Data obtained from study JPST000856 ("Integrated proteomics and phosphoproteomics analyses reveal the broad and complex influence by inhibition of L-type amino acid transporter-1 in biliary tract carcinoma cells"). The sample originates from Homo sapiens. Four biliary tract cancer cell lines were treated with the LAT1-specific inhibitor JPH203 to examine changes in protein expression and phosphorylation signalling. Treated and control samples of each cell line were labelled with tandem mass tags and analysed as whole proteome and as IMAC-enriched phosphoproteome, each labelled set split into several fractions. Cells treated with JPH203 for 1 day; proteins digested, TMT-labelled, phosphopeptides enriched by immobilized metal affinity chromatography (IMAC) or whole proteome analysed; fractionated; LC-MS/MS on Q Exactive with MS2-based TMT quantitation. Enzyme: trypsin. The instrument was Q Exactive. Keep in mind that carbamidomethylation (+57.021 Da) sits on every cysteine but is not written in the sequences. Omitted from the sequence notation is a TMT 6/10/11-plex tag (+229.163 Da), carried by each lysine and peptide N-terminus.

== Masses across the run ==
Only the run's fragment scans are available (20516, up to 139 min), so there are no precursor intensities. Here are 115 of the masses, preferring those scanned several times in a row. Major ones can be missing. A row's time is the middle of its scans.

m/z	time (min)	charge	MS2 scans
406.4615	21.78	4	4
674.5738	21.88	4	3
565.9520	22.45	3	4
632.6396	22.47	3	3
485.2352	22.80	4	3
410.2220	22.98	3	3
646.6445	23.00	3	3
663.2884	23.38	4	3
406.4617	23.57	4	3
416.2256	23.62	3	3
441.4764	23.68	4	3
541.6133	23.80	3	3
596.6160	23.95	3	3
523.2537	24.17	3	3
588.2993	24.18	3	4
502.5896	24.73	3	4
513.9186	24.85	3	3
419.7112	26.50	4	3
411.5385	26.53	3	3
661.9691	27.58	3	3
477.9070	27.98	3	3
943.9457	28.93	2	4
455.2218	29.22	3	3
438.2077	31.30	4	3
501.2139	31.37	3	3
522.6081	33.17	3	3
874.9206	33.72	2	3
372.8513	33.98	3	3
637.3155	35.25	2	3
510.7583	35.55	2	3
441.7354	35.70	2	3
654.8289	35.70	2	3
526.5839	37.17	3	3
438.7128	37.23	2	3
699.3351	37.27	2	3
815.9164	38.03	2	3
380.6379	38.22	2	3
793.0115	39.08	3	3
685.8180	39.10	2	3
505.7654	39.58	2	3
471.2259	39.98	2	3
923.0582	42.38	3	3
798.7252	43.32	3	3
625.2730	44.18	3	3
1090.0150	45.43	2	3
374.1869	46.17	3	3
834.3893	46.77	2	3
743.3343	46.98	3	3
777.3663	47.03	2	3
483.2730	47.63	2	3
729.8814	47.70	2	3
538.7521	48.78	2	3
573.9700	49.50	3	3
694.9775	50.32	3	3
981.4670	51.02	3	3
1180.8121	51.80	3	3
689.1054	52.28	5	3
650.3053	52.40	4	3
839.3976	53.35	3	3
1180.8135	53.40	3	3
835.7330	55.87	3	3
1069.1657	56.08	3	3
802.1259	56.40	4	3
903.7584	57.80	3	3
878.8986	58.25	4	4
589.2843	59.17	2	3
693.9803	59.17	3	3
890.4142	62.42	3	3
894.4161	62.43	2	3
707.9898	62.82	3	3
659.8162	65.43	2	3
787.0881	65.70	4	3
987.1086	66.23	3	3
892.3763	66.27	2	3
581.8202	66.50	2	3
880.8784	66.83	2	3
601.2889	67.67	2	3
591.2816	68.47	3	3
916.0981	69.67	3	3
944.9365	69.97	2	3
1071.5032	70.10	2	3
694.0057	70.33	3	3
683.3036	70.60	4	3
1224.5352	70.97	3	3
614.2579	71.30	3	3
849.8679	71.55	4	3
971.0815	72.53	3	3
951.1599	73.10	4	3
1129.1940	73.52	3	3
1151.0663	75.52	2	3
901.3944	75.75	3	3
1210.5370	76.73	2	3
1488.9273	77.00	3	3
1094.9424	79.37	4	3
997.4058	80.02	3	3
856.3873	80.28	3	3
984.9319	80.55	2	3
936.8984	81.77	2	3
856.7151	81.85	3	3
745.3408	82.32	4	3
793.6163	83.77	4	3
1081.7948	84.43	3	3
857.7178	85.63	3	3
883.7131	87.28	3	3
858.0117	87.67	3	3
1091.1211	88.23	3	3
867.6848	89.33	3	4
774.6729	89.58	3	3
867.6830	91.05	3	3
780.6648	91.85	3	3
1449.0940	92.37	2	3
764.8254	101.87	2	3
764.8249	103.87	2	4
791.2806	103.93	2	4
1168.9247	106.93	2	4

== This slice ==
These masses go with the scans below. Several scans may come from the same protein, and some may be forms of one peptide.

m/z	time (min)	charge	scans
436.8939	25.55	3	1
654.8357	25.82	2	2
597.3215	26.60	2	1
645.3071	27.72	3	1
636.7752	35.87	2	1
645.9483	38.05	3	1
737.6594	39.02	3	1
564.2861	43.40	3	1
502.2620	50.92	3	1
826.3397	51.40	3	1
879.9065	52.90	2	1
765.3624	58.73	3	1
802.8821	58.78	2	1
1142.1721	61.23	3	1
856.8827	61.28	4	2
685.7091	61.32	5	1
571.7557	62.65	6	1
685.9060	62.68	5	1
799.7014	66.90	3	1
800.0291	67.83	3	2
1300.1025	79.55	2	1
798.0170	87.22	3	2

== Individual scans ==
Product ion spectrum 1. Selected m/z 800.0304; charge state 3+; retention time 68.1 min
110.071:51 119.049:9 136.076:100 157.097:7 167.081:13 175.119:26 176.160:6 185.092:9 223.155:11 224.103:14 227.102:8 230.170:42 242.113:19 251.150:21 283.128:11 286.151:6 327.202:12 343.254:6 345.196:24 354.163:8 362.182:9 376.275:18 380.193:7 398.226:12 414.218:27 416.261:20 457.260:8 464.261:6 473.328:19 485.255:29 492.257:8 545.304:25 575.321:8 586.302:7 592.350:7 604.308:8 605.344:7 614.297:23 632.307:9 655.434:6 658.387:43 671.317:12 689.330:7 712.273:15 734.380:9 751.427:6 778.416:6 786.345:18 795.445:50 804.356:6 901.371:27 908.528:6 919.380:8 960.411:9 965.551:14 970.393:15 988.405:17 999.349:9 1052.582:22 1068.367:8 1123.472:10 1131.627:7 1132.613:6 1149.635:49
Peptide candidates:
* DSAEGN(deam)DS(ph)YPSGIHLELQR, 90%
From: Sulfate transporter (SLC26A2, P50443)
Fragment matches:
110.071  immonium H
136.076  immonium Y
157.097  PS-CO internal
167.081  PS-H2O internal
175.119  y1
185.092  PS internal
223.155  IH-CO internal
224.103  PSG-H2O internal
230.170  cleaved tag
242.113  PSG internal
251.150  IH internal
286.151  y2-NH3
345.196  b1
362.182  HLE-H2O internal
380.193  HLE internal
398.226  y6++
414.218  b2-H2O
416.261  y3
485.255  b3-H2O
492.257  PSGIH internal
545.304  y4
575.321  y10++
614.297  b4-H2O
632.307  b4
658.387  y5
671.317  b5-H2O
689.330  b5
778.416  y6-NH3
786.345  b6-H2O
795.445  y6
804.356  b6
901.371  b7-H2O
908.528  y7
919.380  b7
965.551  y8
988.405  b8-H3PO4
1052.582  y9
1068.367  b8-H2O
1131.627  y10-H2O
1132.613  y10-NH3
1149.635  y10

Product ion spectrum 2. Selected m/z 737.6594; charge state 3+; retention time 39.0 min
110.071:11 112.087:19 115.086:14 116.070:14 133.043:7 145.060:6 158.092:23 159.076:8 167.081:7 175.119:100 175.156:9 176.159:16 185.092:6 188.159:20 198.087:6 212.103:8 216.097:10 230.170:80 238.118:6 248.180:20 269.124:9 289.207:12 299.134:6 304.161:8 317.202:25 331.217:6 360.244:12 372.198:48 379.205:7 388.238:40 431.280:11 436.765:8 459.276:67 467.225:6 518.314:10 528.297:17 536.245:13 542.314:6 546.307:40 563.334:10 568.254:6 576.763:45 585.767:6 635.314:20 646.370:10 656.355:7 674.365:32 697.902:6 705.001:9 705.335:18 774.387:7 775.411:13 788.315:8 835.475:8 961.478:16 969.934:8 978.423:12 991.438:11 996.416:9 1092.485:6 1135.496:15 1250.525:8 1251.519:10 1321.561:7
Peptide candidates:
* SAASQTADGSGCRVS(ph)YER, 98%
From: Rap guanine nucleotide exchange factor 1 (RAPGEF1, Q13905)
Fragment matches:
112.087  immonium R-NH3
133.043  immonium C(cam)
145.060  GS internal
158.092  y1-NH3
159.076  AS internal
175.119  y1
198.087  SQ-H2O internal
216.097  SQ internal
230.170  cleaved tag
289.207  a1
304.161  y2
317.202  b1
360.244  a2
388.238  b2
431.280  a3
459.276  b3
467.225  y3
518.314  a4
528.297  b4-H2O
536.245  y4-H3PO4
546.307  b4
576.763  y10-H3PO4++
635.314  y5-H3PO4
646.370  a5
656.355  b5-H2O
674.365  b5
705.001  parent-H3PO4+++
705.335  parent-H3PO4+++ M+1
775.411  b6
961.478  b8
969.934  b17-H3PO4++

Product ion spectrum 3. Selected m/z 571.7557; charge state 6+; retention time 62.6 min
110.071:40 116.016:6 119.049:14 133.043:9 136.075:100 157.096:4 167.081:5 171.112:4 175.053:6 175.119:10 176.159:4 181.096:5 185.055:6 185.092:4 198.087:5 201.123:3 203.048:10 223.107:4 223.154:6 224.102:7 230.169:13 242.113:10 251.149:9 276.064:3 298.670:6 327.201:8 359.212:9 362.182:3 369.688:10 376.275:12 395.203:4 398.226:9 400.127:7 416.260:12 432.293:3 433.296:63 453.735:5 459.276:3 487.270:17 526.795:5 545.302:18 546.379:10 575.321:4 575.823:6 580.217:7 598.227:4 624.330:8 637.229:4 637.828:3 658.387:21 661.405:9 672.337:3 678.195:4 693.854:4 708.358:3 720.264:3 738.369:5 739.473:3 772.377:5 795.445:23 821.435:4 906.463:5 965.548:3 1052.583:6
Peptide candidates:
* EQHNVS(ph)PRDS(ph)AEGNDSYPSGIHLELQR with an M+1 precursor, 35%
* EQHNVS(ph)PRDSAEGNDSY(ph)PSGIHLELQR with an M+1 precursor, 25%
* EQHNVS(ph)PRDSAEGNDS(ph)YPSGIHLELQR with an M+1 precursor, 25%
* EQHNVS(ph)PRDSAEGN(deam)DS(ph)YPSGIHLELQR, 10%
From: Sulfate transporter (SLC26A2, P50443)
Fragment matches for the leading candidate:
110.071  immonium H
136.075  immonium Y
157.096  PS-CO internal
167.081  PS-H2O internal
171.112  GI internal
175.119  y1
185.092  PS internal
223.154  IH-CO internal
224.102  PSG-H2O internal
230.169  cleaved tag
242.113  PSG internal
251.149  IH internal
359.212  b1
369.688  b4++
395.203  SGIH internal
398.226  y6++
416.260  y3
453.735  b6-H3PO4++
459.276  a2
487.270  b2
526.795  y9++
545.302  y4
575.321  y10++
575.823  y10++ M+1
624.330  b3
637.828  b9-H3PO4++
658.387  y5
738.369  b4
795.445  y6
906.463  b6-H3PO4
965.548  y8
1052.583  y9

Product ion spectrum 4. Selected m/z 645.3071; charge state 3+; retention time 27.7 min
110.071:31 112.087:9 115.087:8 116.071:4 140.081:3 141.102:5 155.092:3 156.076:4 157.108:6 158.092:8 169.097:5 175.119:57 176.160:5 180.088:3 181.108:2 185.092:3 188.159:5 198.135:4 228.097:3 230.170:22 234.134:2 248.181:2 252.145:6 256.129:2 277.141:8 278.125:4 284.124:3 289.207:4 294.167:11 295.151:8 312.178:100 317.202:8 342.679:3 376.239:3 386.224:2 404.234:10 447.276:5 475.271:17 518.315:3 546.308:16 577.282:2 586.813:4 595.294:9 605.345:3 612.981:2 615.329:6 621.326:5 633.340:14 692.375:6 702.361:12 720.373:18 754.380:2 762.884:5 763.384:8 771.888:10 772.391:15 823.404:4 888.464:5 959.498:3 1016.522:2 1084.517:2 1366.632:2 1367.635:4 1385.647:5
Peptide candidates:
* SSAASSPAAGRS(ph)PADHR, 99%
From: Transcription factor SOX-4 (SOX4, Q06945)
Fragment matches:
110.071  immonium H
112.087  immonium R-NH3
141.102  PA-CO internal
157.108  y1-H2O
158.092  y1-NH3
169.097  PA internal
175.119  y1
185.092  SP internal
230.170  cleaved tag
256.129  SPA internal
284.124  PAD internal
289.207  a1
294.167  y2-H2O
295.151  y2-NH3
312.178  y2
317.202  b1
376.239  a2
386.224  b2-H2O
404.234  b2
447.276  a3
475.271  b3
518.315  a4
546.308  b4
577.282  y5-H2O
586.813  b11++
595.294  y5
605.345  a5
615.329  b5-H2O
621.326  b12-H3PO4++
633.340  b5
692.375  a6
702.361  b6-H2O
720.373  b6
762.884  b15-H3PO4++
763.384  b15-H3PO4++ M+1
888.464  b8
959.498  b9
1016.522  b10

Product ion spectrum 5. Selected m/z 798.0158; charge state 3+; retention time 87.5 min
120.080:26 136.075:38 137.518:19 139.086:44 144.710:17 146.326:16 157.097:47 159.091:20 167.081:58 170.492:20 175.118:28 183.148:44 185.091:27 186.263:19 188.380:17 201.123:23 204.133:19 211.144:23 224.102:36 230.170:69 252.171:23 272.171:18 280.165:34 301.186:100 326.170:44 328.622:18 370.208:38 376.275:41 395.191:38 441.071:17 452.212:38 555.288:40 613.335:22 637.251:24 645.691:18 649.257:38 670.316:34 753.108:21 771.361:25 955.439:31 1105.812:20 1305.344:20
Peptide candidates: none found

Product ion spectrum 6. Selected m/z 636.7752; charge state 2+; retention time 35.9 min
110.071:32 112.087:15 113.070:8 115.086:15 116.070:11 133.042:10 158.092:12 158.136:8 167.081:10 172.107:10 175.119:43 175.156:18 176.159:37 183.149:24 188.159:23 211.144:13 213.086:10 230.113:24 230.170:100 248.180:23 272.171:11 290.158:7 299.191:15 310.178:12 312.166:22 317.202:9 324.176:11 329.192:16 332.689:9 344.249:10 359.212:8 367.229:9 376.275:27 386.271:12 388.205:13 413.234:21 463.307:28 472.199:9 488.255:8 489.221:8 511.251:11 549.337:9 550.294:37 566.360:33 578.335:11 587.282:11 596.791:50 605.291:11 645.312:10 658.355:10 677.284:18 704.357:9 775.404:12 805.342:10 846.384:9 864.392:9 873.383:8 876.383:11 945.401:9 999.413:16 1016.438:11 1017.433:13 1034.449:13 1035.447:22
Peptide candidates:
* S(ph)ACGVCPGR, 90%
From: Large ribosomal subunit protein eL34 (RPL34, P49207)
Fragment matches:
112.087  immonium R-NH3
133.042  immonium C(cam)
158.092  y1-NH3
175.119  y1
230.170  cleaved tag
312.166  y3-NH3
329.192  y3
472.199  y4-NH3
489.221  y4
587.282  b4-H3PO4
645.312  y6
805.342  y7
846.384  b6-H3PO4
876.383  y8

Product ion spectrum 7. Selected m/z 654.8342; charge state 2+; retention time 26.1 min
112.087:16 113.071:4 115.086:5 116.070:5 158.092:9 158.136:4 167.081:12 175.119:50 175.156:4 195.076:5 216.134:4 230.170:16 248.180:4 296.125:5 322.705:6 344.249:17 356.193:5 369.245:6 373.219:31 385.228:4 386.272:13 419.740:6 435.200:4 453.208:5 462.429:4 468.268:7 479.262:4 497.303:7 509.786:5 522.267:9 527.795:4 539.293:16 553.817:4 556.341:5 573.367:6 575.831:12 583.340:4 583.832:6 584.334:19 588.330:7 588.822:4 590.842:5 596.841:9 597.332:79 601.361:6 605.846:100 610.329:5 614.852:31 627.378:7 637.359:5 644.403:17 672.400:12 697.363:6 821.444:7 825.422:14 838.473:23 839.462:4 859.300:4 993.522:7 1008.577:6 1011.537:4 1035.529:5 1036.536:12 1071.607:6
Peptide candidates:
* RQSAPS(ph)PTR, 99%
From: Rap guanine nucleotide exchange factor 1 (RAPGEF1, Q13905)
Fragment matches:
112.087  immonium R-NH3
158.092  y1-NH3
175.119  y1
230.170  cleaved tag
356.193  y3-NH3
373.219  y3
385.228  b5++
386.272  b1
419.740  b6-H3PO4++
468.268  b7-H3PO4++
497.303  b2-NH3
539.293  y5-H3PO4
573.367  a3
584.334  b3-NH3
601.361  b3
605.846  parent-H3PO4++
610.329  y6-H3PO4
644.403  a4
672.400  b4
697.363  y7-H3PO4
825.422  y8-H3PO4
838.473  b6-H3PO4

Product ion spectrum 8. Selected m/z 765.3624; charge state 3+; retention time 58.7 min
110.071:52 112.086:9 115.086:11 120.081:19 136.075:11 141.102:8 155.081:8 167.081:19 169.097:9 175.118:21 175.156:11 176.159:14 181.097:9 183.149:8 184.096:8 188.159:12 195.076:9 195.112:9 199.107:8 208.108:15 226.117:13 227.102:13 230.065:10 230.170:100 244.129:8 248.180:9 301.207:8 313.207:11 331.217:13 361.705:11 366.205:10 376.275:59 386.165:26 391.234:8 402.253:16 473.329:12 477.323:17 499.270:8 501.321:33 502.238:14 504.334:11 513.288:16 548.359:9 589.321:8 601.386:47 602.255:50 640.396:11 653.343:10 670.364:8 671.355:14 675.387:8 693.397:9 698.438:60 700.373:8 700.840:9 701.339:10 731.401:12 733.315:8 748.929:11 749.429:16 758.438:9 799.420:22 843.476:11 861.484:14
Peptide candidates: no confident match

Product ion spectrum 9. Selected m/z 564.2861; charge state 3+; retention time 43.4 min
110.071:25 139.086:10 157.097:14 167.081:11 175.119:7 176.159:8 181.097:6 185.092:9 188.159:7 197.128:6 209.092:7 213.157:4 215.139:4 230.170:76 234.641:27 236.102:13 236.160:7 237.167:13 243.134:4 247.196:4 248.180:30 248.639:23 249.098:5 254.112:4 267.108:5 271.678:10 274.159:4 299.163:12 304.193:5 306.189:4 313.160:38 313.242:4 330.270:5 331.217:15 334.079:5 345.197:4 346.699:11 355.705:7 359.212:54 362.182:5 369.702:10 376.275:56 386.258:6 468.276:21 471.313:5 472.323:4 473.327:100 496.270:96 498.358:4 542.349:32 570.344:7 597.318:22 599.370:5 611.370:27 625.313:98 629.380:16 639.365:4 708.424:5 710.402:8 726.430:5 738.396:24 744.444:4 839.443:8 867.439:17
Peptide candidates:
* EHELEPSS(ph)PK, 98%
From: PHD finger protein 6 (PHF6, Q8IWS0)
Fragment matches:
110.071  immonium H
157.097  PS-CO internal
167.081  PS-H2O internal
185.092  PS internal
215.139  EL-CO internal
230.170  cleaved tag
237.167  y2++
243.134  EL internal
248.639  b2++
249.098  HE-H2O internal
267.108  HE internal
271.678  y3-H3PO4++
313.160  b3++
331.217  a1
359.212  b1
369.702  b4++
376.275  y1
468.276  a2
473.327  y2
496.270  b2
542.349  y3-H3PO4
597.318  a3
625.313  b3
629.380  y4-H3PO4
710.402  a4
726.430  y5-H3PO4
738.396  b4
839.443  a5
867.439  b5

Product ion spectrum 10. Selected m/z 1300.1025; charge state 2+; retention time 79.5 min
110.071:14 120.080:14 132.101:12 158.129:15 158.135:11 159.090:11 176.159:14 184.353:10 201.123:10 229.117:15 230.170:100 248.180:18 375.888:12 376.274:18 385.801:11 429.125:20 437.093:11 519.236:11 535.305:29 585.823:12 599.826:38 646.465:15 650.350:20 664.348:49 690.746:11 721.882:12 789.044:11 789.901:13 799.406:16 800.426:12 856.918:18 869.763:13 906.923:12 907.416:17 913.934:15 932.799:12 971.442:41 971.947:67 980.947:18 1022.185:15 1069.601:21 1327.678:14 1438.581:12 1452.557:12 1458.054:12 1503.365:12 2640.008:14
Peptide candidates: not identified

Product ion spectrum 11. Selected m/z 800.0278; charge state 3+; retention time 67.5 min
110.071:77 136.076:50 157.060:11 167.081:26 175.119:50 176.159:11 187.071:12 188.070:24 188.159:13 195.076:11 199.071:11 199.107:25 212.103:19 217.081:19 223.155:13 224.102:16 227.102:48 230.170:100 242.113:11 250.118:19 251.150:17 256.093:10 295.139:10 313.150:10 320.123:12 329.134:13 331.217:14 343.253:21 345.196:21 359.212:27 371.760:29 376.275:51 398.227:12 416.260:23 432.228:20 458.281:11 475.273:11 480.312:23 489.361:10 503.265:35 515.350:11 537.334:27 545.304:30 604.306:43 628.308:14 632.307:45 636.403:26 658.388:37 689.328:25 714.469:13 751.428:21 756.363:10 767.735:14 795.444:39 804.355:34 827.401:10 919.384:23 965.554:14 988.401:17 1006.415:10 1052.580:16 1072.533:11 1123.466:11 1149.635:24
Same precursor as scan 1. The peaks in common include scan 1's y3, y4, y5, y6, y6++, y8, y9 and y10.
Peptide candidates:
* DSAEGN(deam)DS(ph)YPSGIHLELQR, 90%
From: Sulfate transporter (SLC26A2, P50443)
Fragment matches:
110.071  immonium H
136.076  immonium Y
175.119  y1
187.071  EG internal
223.155  IH-CO internal
224.102  PSG-H2O internal
230.170  cleaved tag
242.113  PSG internal
251.150  IH internal
345.196  b1
398.227  y6++
416.260  y3
432.228  b2
475.273  a3
503.265  b3
545.304  y4
632.307  b4
658.388  y5
689.328  b5
795.444  y6
804.355  b6
919.384  b7
965.554  y8
988.401  b8-H3PO4
1052.580  y9
1149.635  y10

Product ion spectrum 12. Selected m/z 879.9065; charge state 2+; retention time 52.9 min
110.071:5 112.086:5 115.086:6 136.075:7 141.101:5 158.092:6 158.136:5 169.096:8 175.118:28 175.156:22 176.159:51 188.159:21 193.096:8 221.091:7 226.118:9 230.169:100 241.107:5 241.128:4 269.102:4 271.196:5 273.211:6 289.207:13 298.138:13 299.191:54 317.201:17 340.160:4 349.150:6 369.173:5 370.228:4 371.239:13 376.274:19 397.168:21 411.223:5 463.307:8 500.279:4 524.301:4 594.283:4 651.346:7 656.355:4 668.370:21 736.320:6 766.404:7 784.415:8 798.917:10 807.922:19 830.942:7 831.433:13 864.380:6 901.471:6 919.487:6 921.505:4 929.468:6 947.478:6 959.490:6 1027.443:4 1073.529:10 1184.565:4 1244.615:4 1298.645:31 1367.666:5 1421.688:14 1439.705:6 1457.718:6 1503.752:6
Peptide candidates:
* S(ph)PQNQYPAELM(ox)R, 90%
From: DNA replication licensing factor MCM7 (MCM7, P33993)
Fragment matches:
112.086  immonium R-NH3
136.075  immonium Y
158.092  y1-NH3
175.118  y1
230.169  cleaved tag
369.173  a1
371.239  y3-CH4SO
397.168  b1
500.279  y4-CH4SO
524.301  b3-H3PO4
594.283  a3
668.370  y6-CH4SO
736.320  b4
766.404  b5-H3PO4
831.433  y7-CH4SO
864.380  b5
929.468  b6-H3PO4
959.490  y8-CH4SO
1027.443  b6
1073.529  y9-CH4SO
1298.645  y11-CH4SO

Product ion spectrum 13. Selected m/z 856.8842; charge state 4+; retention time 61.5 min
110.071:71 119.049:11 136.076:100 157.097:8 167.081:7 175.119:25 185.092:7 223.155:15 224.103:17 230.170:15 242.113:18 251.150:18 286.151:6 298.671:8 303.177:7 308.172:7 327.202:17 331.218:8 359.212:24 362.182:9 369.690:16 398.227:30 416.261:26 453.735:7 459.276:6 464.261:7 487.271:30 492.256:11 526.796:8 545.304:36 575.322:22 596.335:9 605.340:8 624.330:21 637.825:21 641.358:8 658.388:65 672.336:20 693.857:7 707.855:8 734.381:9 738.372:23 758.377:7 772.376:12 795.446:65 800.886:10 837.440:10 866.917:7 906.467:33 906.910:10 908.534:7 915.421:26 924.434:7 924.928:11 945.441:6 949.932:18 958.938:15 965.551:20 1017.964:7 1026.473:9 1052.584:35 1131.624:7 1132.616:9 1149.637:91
Relative to scan 1, the neutral mass is about 1026.44 Da heavier. Recurring here: that scan's y5, y6, y6++, y7, y8, y9, y10 and y10++.
Peptide candidates:
* EQHNVS(ph)PRDSAEGNDS(ph)YPSGIHLELQR, 60%
* EQHNVS(ph)PRDSAEGNDSY(ph)PSGIHLELQR, 30%
* EQHNVS(ph)PRDS(ph)AEGNDSYPSGIHLELQR, 5%
The site of the modification is ambiguous.
From: Sulfate transporter (SLC26A2, P50443)
Fragment matches for the leading candidate:
110.071  immonium H
136.076  immonium Y
157.097  PS-CO internal
167.081  PS-H2O internal
175.119  y1
185.092  PS internal
223.155  IH-CO internal
224.103  PSG-H2O internal
230.170  cleaved tag
242.113  PSG internal
251.150  IH internal
286.151  y2-NH3
303.177  y2
308.172  GIH internal
331.218  a1
359.212  b1
369.690  b4++
398.227  y6++
416.261  y3
453.735  b6-H3PO4++
459.276  a2
487.271  b2
492.256  PSGIH internal
526.796  y9++
545.304  y4
575.322  y10++
596.335  a3
605.340  PSGIHL internal
624.330  b3
637.825  b9-H3PO4++
641.358  y5-NH3
658.388  y5
738.372  b4
795.446  y6
837.440  b5
866.917  b14-H3PO4++
906.467  b6-H3PO4
908.534  y7
924.434  b15-H3PO4++
924.928  b15-H3PO4++ M+1
965.551  y8
1052.584  y9
1131.624  y10-H2O
1132.616  y10-NH3
1149.637  y10

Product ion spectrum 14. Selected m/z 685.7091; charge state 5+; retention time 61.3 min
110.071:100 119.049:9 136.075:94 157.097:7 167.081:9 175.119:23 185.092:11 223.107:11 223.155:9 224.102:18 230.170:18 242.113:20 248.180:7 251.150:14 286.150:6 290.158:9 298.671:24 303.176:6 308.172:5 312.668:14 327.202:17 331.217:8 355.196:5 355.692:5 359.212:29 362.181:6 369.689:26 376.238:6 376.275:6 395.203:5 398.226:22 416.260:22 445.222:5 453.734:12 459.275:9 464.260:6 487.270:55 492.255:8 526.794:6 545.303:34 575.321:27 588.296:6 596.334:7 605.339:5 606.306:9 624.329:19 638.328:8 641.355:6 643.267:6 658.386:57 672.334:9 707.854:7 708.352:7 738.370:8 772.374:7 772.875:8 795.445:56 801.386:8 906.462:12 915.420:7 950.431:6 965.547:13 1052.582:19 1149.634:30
Relative to scan 1, this peptide measures about 1026.44 Da heavier. Recurring here: that scan's y4, y5, y6, y6++, y8, y9, y10 and y10++.
Peptide candidates:
* EQHNVS(ph)PRDS(ph)AEGNDSYPSGIHLELQR, 60%
* EQHNVS(ph)PRDSAEGNDSY(ph)PSGIHLELQR, 20%
* EQHNVS(ph)PRDSAEGNDS(ph)YPSGIHLELQR, 15%
The site of the modification is ambiguous.
From: Sulfate transporter (SLC26A2, P50443)
Fragment matches for the leading candidate:
110.071  immonium H
136.075  immonium Y
157.097  PS-CO internal
167.081  PS-H2O internal
175.119  y1
185.092  PS internal
223.155  IH-CO internal
224.102  PSG-H2O internal
230.170  cleaved tag
242.113  PSG internal
251.150  IH internal
286.150  y2-NH3
303.176  y2
308.172  GIH internal
312.668  b3++
331.217  a1
355.196  PSGI internal
359.212  b1
369.689  b4++
395.203  SGIH internal
398.226  y6++
416.260  y3
453.734  b6-H3PO4++
459.275  a2
487.270  b2
492.255  PSGIH internal
526.794  y9++
545.303  y4
575.321  y10++
596.334  a3
605.339  PSGIHL internal
624.329  b3
641.355  y5-NH3
658.386  y5
738.370  b4
795.445  y6
906.462  b6-H3PO4
965.547  y8
1052.582  y9
1149.634  y10

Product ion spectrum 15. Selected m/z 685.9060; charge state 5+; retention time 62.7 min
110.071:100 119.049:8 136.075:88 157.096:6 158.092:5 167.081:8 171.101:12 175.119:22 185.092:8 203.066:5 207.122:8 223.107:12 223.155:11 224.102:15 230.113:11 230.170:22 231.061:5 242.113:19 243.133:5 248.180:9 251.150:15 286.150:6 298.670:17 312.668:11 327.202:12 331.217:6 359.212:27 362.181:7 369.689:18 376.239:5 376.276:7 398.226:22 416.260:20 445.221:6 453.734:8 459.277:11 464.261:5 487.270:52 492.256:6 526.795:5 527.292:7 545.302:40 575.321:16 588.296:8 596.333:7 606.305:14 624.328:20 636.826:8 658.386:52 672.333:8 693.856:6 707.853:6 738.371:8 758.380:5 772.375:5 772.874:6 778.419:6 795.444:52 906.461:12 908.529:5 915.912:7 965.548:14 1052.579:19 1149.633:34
Peptide candidates:
* EQHNVS(ph)PRDS(ph)AEGNDSYPSGIHLELQR with an M+1 precursor, 45%
* EQHNVS(ph)PRDSAEGNDSY(ph)PSGIHLELQR with an M+1 precursor, 25%
* EQHNVS(ph)PRDSAEGNDS(ph)YPSGIHLELQR with an M+1 precursor, 20%
The site of the modification is ambiguous.
From: Sulfate transporter (SLC26A2, P50443)
Fragment matches for the leading candidate:
110.071  immonium H
136.075  immonium Y
157.096  PS-CO internal
158.092  y1-NH3
167.081  PS-H2O internal
175.119  y1
185.092  PS internal
203.066  DS internal
223.155  IH-CO internal
224.102  PSG-H2O internal
230.170  cleaved tag
242.113  PSG internal
243.133  LE internal
251.150  IH internal
286.150  y2-NH3
312.668  b3++
331.217  a1
359.212  b1
369.689  b4++
398.226  y6++
416.260  y3
453.734  b6-H3PO4++
459.277  a2
487.270  b2
492.256  PSGIH internal
526.795  y9++
527.292  y4-H2O
545.302  y4
575.321  y10++
596.333  a3
624.328  b3
658.386  y5
738.371  b4
778.419  y6-NH3
795.444  y6
906.461  b6-H3PO4
908.529  y7
965.548  y8
1052.579  y9
1149.633  y10

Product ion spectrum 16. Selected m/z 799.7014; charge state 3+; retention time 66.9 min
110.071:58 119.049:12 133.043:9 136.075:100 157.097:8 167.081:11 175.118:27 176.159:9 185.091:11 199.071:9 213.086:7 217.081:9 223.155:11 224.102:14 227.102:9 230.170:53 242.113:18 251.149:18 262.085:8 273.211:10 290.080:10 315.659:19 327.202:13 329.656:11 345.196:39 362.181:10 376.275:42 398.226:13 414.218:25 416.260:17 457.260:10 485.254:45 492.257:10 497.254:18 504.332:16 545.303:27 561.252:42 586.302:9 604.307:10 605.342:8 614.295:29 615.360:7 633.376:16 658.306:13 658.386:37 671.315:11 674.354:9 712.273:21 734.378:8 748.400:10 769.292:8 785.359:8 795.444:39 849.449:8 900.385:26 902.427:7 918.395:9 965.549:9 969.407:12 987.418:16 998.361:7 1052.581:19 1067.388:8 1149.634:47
Relative to scan 11, this peptide measures about 0.98 Da lighter. Recurring here: scan 11's y3, y4, y5, y6, y6++, y8, y9 and y10.
Peptide candidates:
* DS(ph)AEGNDSYPSGIHLELQR, 99%
From: Sulfate transporter (SLC26A2, P50443)
Fragment matches:
110.071  immonium H
136.075  immonium Y
157.097  PS-CO internal
167.081  PS-H2O internal
175.118  y1
185.091  PS internal
223.155  IH-CO internal
224.102  PSG-H2O internal
230.170  cleaved tag
242.113  PSG internal
251.149  IH internal
345.196  b1
398.226  y6++
414.218  b2-H3PO4
416.260  y3
485.254  b3-H3PO4
492.257  PSGIH internal
545.303  y4
605.342  PSGIHL internal
614.295  b4-H3PO4
658.386  y5
671.315  b5-H3PO4
712.273  b4
769.292  b5
785.359  b6-H3PO4
795.444  y6
900.385  b7-H3PO4
965.549  y8
987.418  b8-H3PO4
998.361  b7
1052.581  y9
1067.388  b8-H2O
1149.634  y10

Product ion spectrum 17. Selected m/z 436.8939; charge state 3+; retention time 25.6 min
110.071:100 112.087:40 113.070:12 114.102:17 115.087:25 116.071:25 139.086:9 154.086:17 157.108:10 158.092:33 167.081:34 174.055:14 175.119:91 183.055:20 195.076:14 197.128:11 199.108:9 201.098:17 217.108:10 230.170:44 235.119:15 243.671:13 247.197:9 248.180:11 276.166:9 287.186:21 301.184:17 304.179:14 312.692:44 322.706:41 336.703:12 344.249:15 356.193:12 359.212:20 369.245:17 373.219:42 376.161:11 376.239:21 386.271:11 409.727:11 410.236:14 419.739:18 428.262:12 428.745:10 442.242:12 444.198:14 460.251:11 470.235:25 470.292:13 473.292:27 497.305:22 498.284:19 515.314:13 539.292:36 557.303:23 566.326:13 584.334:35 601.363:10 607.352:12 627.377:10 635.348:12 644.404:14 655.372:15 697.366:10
The same neutral mass as scan 7, in a different charge state. The peaks in common include scan 7's b1, b3, y1 and y3.
Peptide candidates:
* RQSAPS(ph)PTR, 99%
From: Rap guanine nucleotide exchange factor 1 (RAPGEF1, Q13905)
Fragment matches:
112.087  immonium R-NH3
157.108  y1-H2O
158.092  y1-NH3
175.119  y1
230.170  cleaved tag
276.166  y2
301.184  b3++
336.703  b4++
356.193  y3-NH3
373.219  y3
386.271  b1
419.739  b6-H3PO4++
442.242  y4-H3PO4
497.305  b2-NH3
539.292  y5-H3PO4
584.334  b3-NH3
601.363  b3
655.372  b4-NH3
697.366  y7-H3PO4

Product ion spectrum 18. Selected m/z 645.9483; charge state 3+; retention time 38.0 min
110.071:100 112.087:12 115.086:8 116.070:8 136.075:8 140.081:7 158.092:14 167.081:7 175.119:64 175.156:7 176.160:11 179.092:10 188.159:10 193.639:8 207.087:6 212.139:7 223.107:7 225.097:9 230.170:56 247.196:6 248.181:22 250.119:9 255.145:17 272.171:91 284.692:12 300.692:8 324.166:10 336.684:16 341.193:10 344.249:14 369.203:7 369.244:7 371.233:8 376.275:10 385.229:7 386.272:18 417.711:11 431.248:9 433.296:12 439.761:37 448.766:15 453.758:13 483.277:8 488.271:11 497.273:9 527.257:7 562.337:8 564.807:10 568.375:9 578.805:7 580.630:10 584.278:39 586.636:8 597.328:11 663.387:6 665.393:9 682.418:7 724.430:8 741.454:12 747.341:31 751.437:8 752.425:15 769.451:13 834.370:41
Peptide candidates:
* RLS(ph)GGSHSYGGES(ph)PR, 90%
* RLSGGS(ph)HSYGGES(ph)PR, 10%
The site of the modification is ambiguous.
From: Rap guanine nucleotide exchange factor 1 (RAPGEF1, Q13905)
Fragment matches for the leading candidate:
110.071  immonium H
112.087  immonium R-NH3
136.075  immonium Y
158.092  y1-NH3
175.119  y1
193.639  b1++
207.087  SH-H2O internal
225.097  SH internal
230.170  cleaved tag
255.145  y2-NH3
272.171  y2
284.692  b3-H3PO4++
341.193  y3-H3PO4
385.229  b6-H3PO4++
386.272  b1
453.758  b7-H3PO4++
497.273  b8-H3PO4++
527.257  y5-H3PO4
568.375  b3-H3PO4
578.805  b9-H3PO4++
584.278  y6-H3PO4
682.418  b5-H3PO4
747.341  y7-H3PO4
769.451  b6-H3PO4
834.370  y8-H3PO4

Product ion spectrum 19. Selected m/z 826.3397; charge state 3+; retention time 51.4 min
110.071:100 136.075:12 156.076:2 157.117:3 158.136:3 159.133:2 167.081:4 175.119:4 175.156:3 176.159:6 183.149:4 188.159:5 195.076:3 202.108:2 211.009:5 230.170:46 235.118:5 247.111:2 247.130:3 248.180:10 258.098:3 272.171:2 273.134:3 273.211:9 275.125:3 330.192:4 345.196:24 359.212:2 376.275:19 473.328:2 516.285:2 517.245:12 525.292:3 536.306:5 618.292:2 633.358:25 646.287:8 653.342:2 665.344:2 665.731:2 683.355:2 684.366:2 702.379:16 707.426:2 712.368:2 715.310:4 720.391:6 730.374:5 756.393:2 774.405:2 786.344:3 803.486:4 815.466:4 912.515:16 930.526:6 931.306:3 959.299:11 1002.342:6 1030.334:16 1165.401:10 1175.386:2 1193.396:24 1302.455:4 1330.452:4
Peptide candidates: no peptide assigned

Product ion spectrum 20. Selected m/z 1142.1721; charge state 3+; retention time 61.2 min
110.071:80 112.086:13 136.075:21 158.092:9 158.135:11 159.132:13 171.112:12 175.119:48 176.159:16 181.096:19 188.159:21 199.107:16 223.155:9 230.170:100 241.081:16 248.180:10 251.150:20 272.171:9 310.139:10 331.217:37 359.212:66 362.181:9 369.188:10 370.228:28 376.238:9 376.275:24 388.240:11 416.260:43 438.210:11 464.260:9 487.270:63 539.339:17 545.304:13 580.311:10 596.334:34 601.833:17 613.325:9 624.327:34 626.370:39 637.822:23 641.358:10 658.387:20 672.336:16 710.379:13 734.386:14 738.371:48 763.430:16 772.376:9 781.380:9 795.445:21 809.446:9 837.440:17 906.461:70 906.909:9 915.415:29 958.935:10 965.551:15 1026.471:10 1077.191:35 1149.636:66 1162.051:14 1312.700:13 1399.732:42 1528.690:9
Compared with scan 16, this peptide measures about 1027.41 Da heavier. Shared peaks include scan 16's y1, y3, y4, y5, y6, y8 and y10.
Peptide candidates:
* EQHNVS(ph)PRDS(ph)AEGNDSYPSGIHLELQR, 80%
* EQHNVS(ph)PRDSAEGNDS(ph)YPSGIHLELQR, 15%
The site of the modification is ambiguous.
From: Sulfate transporter (SLC26A2, P50443)
Fragment matches for the leading candidate:
110.071  immonium H
112.086  immonium R-NH3
136.075  immonium Y
158.092  y1-NH3
171.112  GI internal
175.119  y1
223.155  IH-CO internal
230.170  cleaved tag
251.150  IH internal
331.217  a1
359.212  b1
369.188  PRD internal
416.260  y3
487.270  b2
545.304  y4
580.311  b8-H3PO4++
596.334  a3
624.327  b3
637.822  b9-H3PO4++
641.358  y5-NH3
658.387  y5
710.379  a4
738.371  b4
795.445  y6
809.446  a5
837.440  b5
906.461  b6-H3PO4
965.551  y8
1149.636  y10
1162.051  y21-H3PO4++
1312.700  y11
1399.732  y12

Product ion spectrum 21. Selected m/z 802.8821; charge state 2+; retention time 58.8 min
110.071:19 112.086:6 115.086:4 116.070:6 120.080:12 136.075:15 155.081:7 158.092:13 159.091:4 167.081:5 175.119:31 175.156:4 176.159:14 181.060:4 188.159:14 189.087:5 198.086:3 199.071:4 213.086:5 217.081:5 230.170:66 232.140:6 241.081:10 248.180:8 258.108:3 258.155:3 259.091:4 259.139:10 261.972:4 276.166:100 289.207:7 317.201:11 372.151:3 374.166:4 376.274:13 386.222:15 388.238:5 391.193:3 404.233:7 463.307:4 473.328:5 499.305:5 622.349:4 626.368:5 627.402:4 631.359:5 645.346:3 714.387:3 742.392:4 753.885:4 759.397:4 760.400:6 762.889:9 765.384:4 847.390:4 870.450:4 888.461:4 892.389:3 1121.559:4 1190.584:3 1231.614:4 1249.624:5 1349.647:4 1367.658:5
Peptide candidates:
* SS(ph)INEQFVDTR, 98%
From: FERM domain-containing protein 4B (FRMD4B, Q9Y2L6)
Fragment matches:
112.086  immonium R-NH3
120.080  immonium F
158.092  y1-NH3
175.119  y1
189.087  DT-CO internal
199.071  DT-H2O internal
217.081  DT internal
230.170  cleaved tag
258.108  EQ internal
258.155  y2-H2O
259.139  y2-NH3
276.166  y2
289.207  a1
317.201  b1
372.151  NEQ internal
374.166  y3-NH3
386.222  b2-H3PO4
391.193  y3
499.305  b3-H3PO4
742.392  b5-H3PO4
753.885  parent-H3PO4++
765.384  y6
870.450  b6-H3PO4
1121.559  y9
1190.584  y10-H3PO4
1231.614  b9-H3PO4

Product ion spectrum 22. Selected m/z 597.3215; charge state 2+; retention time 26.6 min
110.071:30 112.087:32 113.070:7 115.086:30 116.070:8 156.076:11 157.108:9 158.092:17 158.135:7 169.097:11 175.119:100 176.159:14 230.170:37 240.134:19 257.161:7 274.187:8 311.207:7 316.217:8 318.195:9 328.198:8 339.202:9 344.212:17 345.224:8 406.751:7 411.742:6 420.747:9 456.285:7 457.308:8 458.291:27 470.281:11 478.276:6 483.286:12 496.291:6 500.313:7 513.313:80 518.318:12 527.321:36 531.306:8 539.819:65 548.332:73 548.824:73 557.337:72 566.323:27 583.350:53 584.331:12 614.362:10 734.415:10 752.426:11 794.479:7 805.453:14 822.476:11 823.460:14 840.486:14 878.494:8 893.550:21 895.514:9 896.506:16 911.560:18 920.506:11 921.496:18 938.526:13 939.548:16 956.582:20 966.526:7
Peptide candidates:
* NRT(ph)PAAVR, 99%
From: Acidic leucine-rich nuclear phosphoprotein 32 family member B (ANP32B, Q92688)
Fragment matches:
112.087  immonium R-NH3
157.108  y1-H2O
158.092  y1-NH3
175.119  y1
230.170  cleaved tag
240.134  PAA internal
257.161  y5++
274.187  y2
316.217  a1
328.198  y3-NH3
339.202  PAAV internal
344.212  b1
345.224  y3
411.742  b6-H3PO4++
483.286  b2-NH3
496.291  y5-NH3
500.313  b2
513.313  y5
548.332  parent-H3PO4++
583.350  b3-H3PO4
822.476  b6-H3PO4

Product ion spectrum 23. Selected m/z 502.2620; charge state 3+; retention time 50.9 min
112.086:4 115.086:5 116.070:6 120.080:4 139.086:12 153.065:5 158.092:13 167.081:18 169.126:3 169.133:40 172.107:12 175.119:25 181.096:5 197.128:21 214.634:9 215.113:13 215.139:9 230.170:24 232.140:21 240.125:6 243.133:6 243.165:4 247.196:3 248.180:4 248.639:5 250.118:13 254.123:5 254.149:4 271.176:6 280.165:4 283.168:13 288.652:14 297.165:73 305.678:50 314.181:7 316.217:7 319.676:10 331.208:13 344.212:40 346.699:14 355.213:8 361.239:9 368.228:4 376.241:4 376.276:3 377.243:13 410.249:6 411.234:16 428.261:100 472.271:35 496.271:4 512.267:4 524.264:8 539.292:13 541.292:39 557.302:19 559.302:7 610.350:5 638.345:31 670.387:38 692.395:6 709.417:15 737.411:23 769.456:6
Peptide candidates:
* NQS(ph)PVLEPVGR, 99%
From: Ribosomal protein S6 kinase alpha-3 (RPS6KA3, P51812)
Fragment matches:
112.086  immonium R-NH3
158.092  y1-NH3
169.133  PV-CO internal
175.119  y1
197.128  PV internal
214.634  y4++
215.113  y2-NH3
215.139  LE-CO internal
230.170  cleaved tag
232.140  y2
243.133  LE internal
254.149  PVG internal
314.181  y3-NH3
316.217  a1
331.208  y3
344.212  b1
410.249  y4-H2O
411.234  y4-NH3
428.261  y4
472.271  b2
539.292  y5-H2O
541.292  b3-H3PO4
557.302  y5
638.345  b4-H3PO4
670.387  y6
737.411  b5-H3PO4
769.456  y7

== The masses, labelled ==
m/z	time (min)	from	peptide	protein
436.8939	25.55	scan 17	RQSAPS(ph)PTR	RAPGEF1
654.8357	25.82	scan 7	RQSAPS(ph)PTR	RAPGEF1
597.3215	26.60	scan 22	NRT(ph)PAAVR	ANP32B
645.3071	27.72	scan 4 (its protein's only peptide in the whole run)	SSAASSPAAGRS(ph)PADHR	SOX4 (rests on one peptide)
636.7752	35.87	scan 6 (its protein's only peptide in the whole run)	S(ph)ACGVCPGR	RPL34 (rests on one peptide)
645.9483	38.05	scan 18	RLS(ph)GGSHSYGGES(ph)PR (site uncertain)	RAPGEF1
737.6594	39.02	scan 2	SAASQTADGSGCRVS(ph)YER	RAPGEF1
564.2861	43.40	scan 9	EHELEPSS(ph)PK	PHF6
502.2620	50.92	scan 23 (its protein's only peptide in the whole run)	NQS(ph)PVLEPVGR	RPS6KA3 (rests on one peptide)
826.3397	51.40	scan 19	unknown	-
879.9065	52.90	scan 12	S(ph)PQNQYPAELM(ox)R	MCM7
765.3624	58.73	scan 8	unknown	-
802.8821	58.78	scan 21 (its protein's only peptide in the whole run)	SS(ph)INEQFVDTR	FRMD4B (rests on one peptide)
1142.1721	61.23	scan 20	EQHNVS(ph)PRDS(ph)AEGNDSYPSGIHLELQR (site uncertain)	SLC26A2
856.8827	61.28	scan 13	EQHNVS(ph)PRDSAEGNDS(ph)YPSGIHLELQR (site uncertain)	SLC26A2
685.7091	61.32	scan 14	EQHNVS(ph)PRDS(ph)AEGNDSYPSGIHLELQR (site uncertain)	SLC26A2
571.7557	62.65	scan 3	EQHNVS(ph)PRDS(ph)AEGNDSYPSGIHLELQR with an M+1 precursor (modification uncertain)	SLC26A2
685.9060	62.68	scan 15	EQHNVS(ph)PRDS(ph)AEGNDSYPSGIHLELQR with an M+1 precursor (site uncertain)	SLC26A2
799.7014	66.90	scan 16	DS(ph)AEGNDSYPSGIHLELQR	SLC26A2
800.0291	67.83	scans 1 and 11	DSAEGN(deam)DS(ph)YPSGIHLELQR	SLC26A2
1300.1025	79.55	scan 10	unknown	-
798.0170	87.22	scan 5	unknown	-

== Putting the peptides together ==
- Scans 1, 3, 11, 13, 14, 15, 16 and 20: 2 peptides of Sulfate transporter (SLC26A2, P50443). These scans cover residues 7-33 of its 739 residues.
- Scans 2, 7, 17 and 18: 3 peptides of Rap guanine nucleotide exchange factor 1 (RAPGEF1, Q13905). These scans cover residues 291-299, 333-347 and 463-480 of its 1077 residues.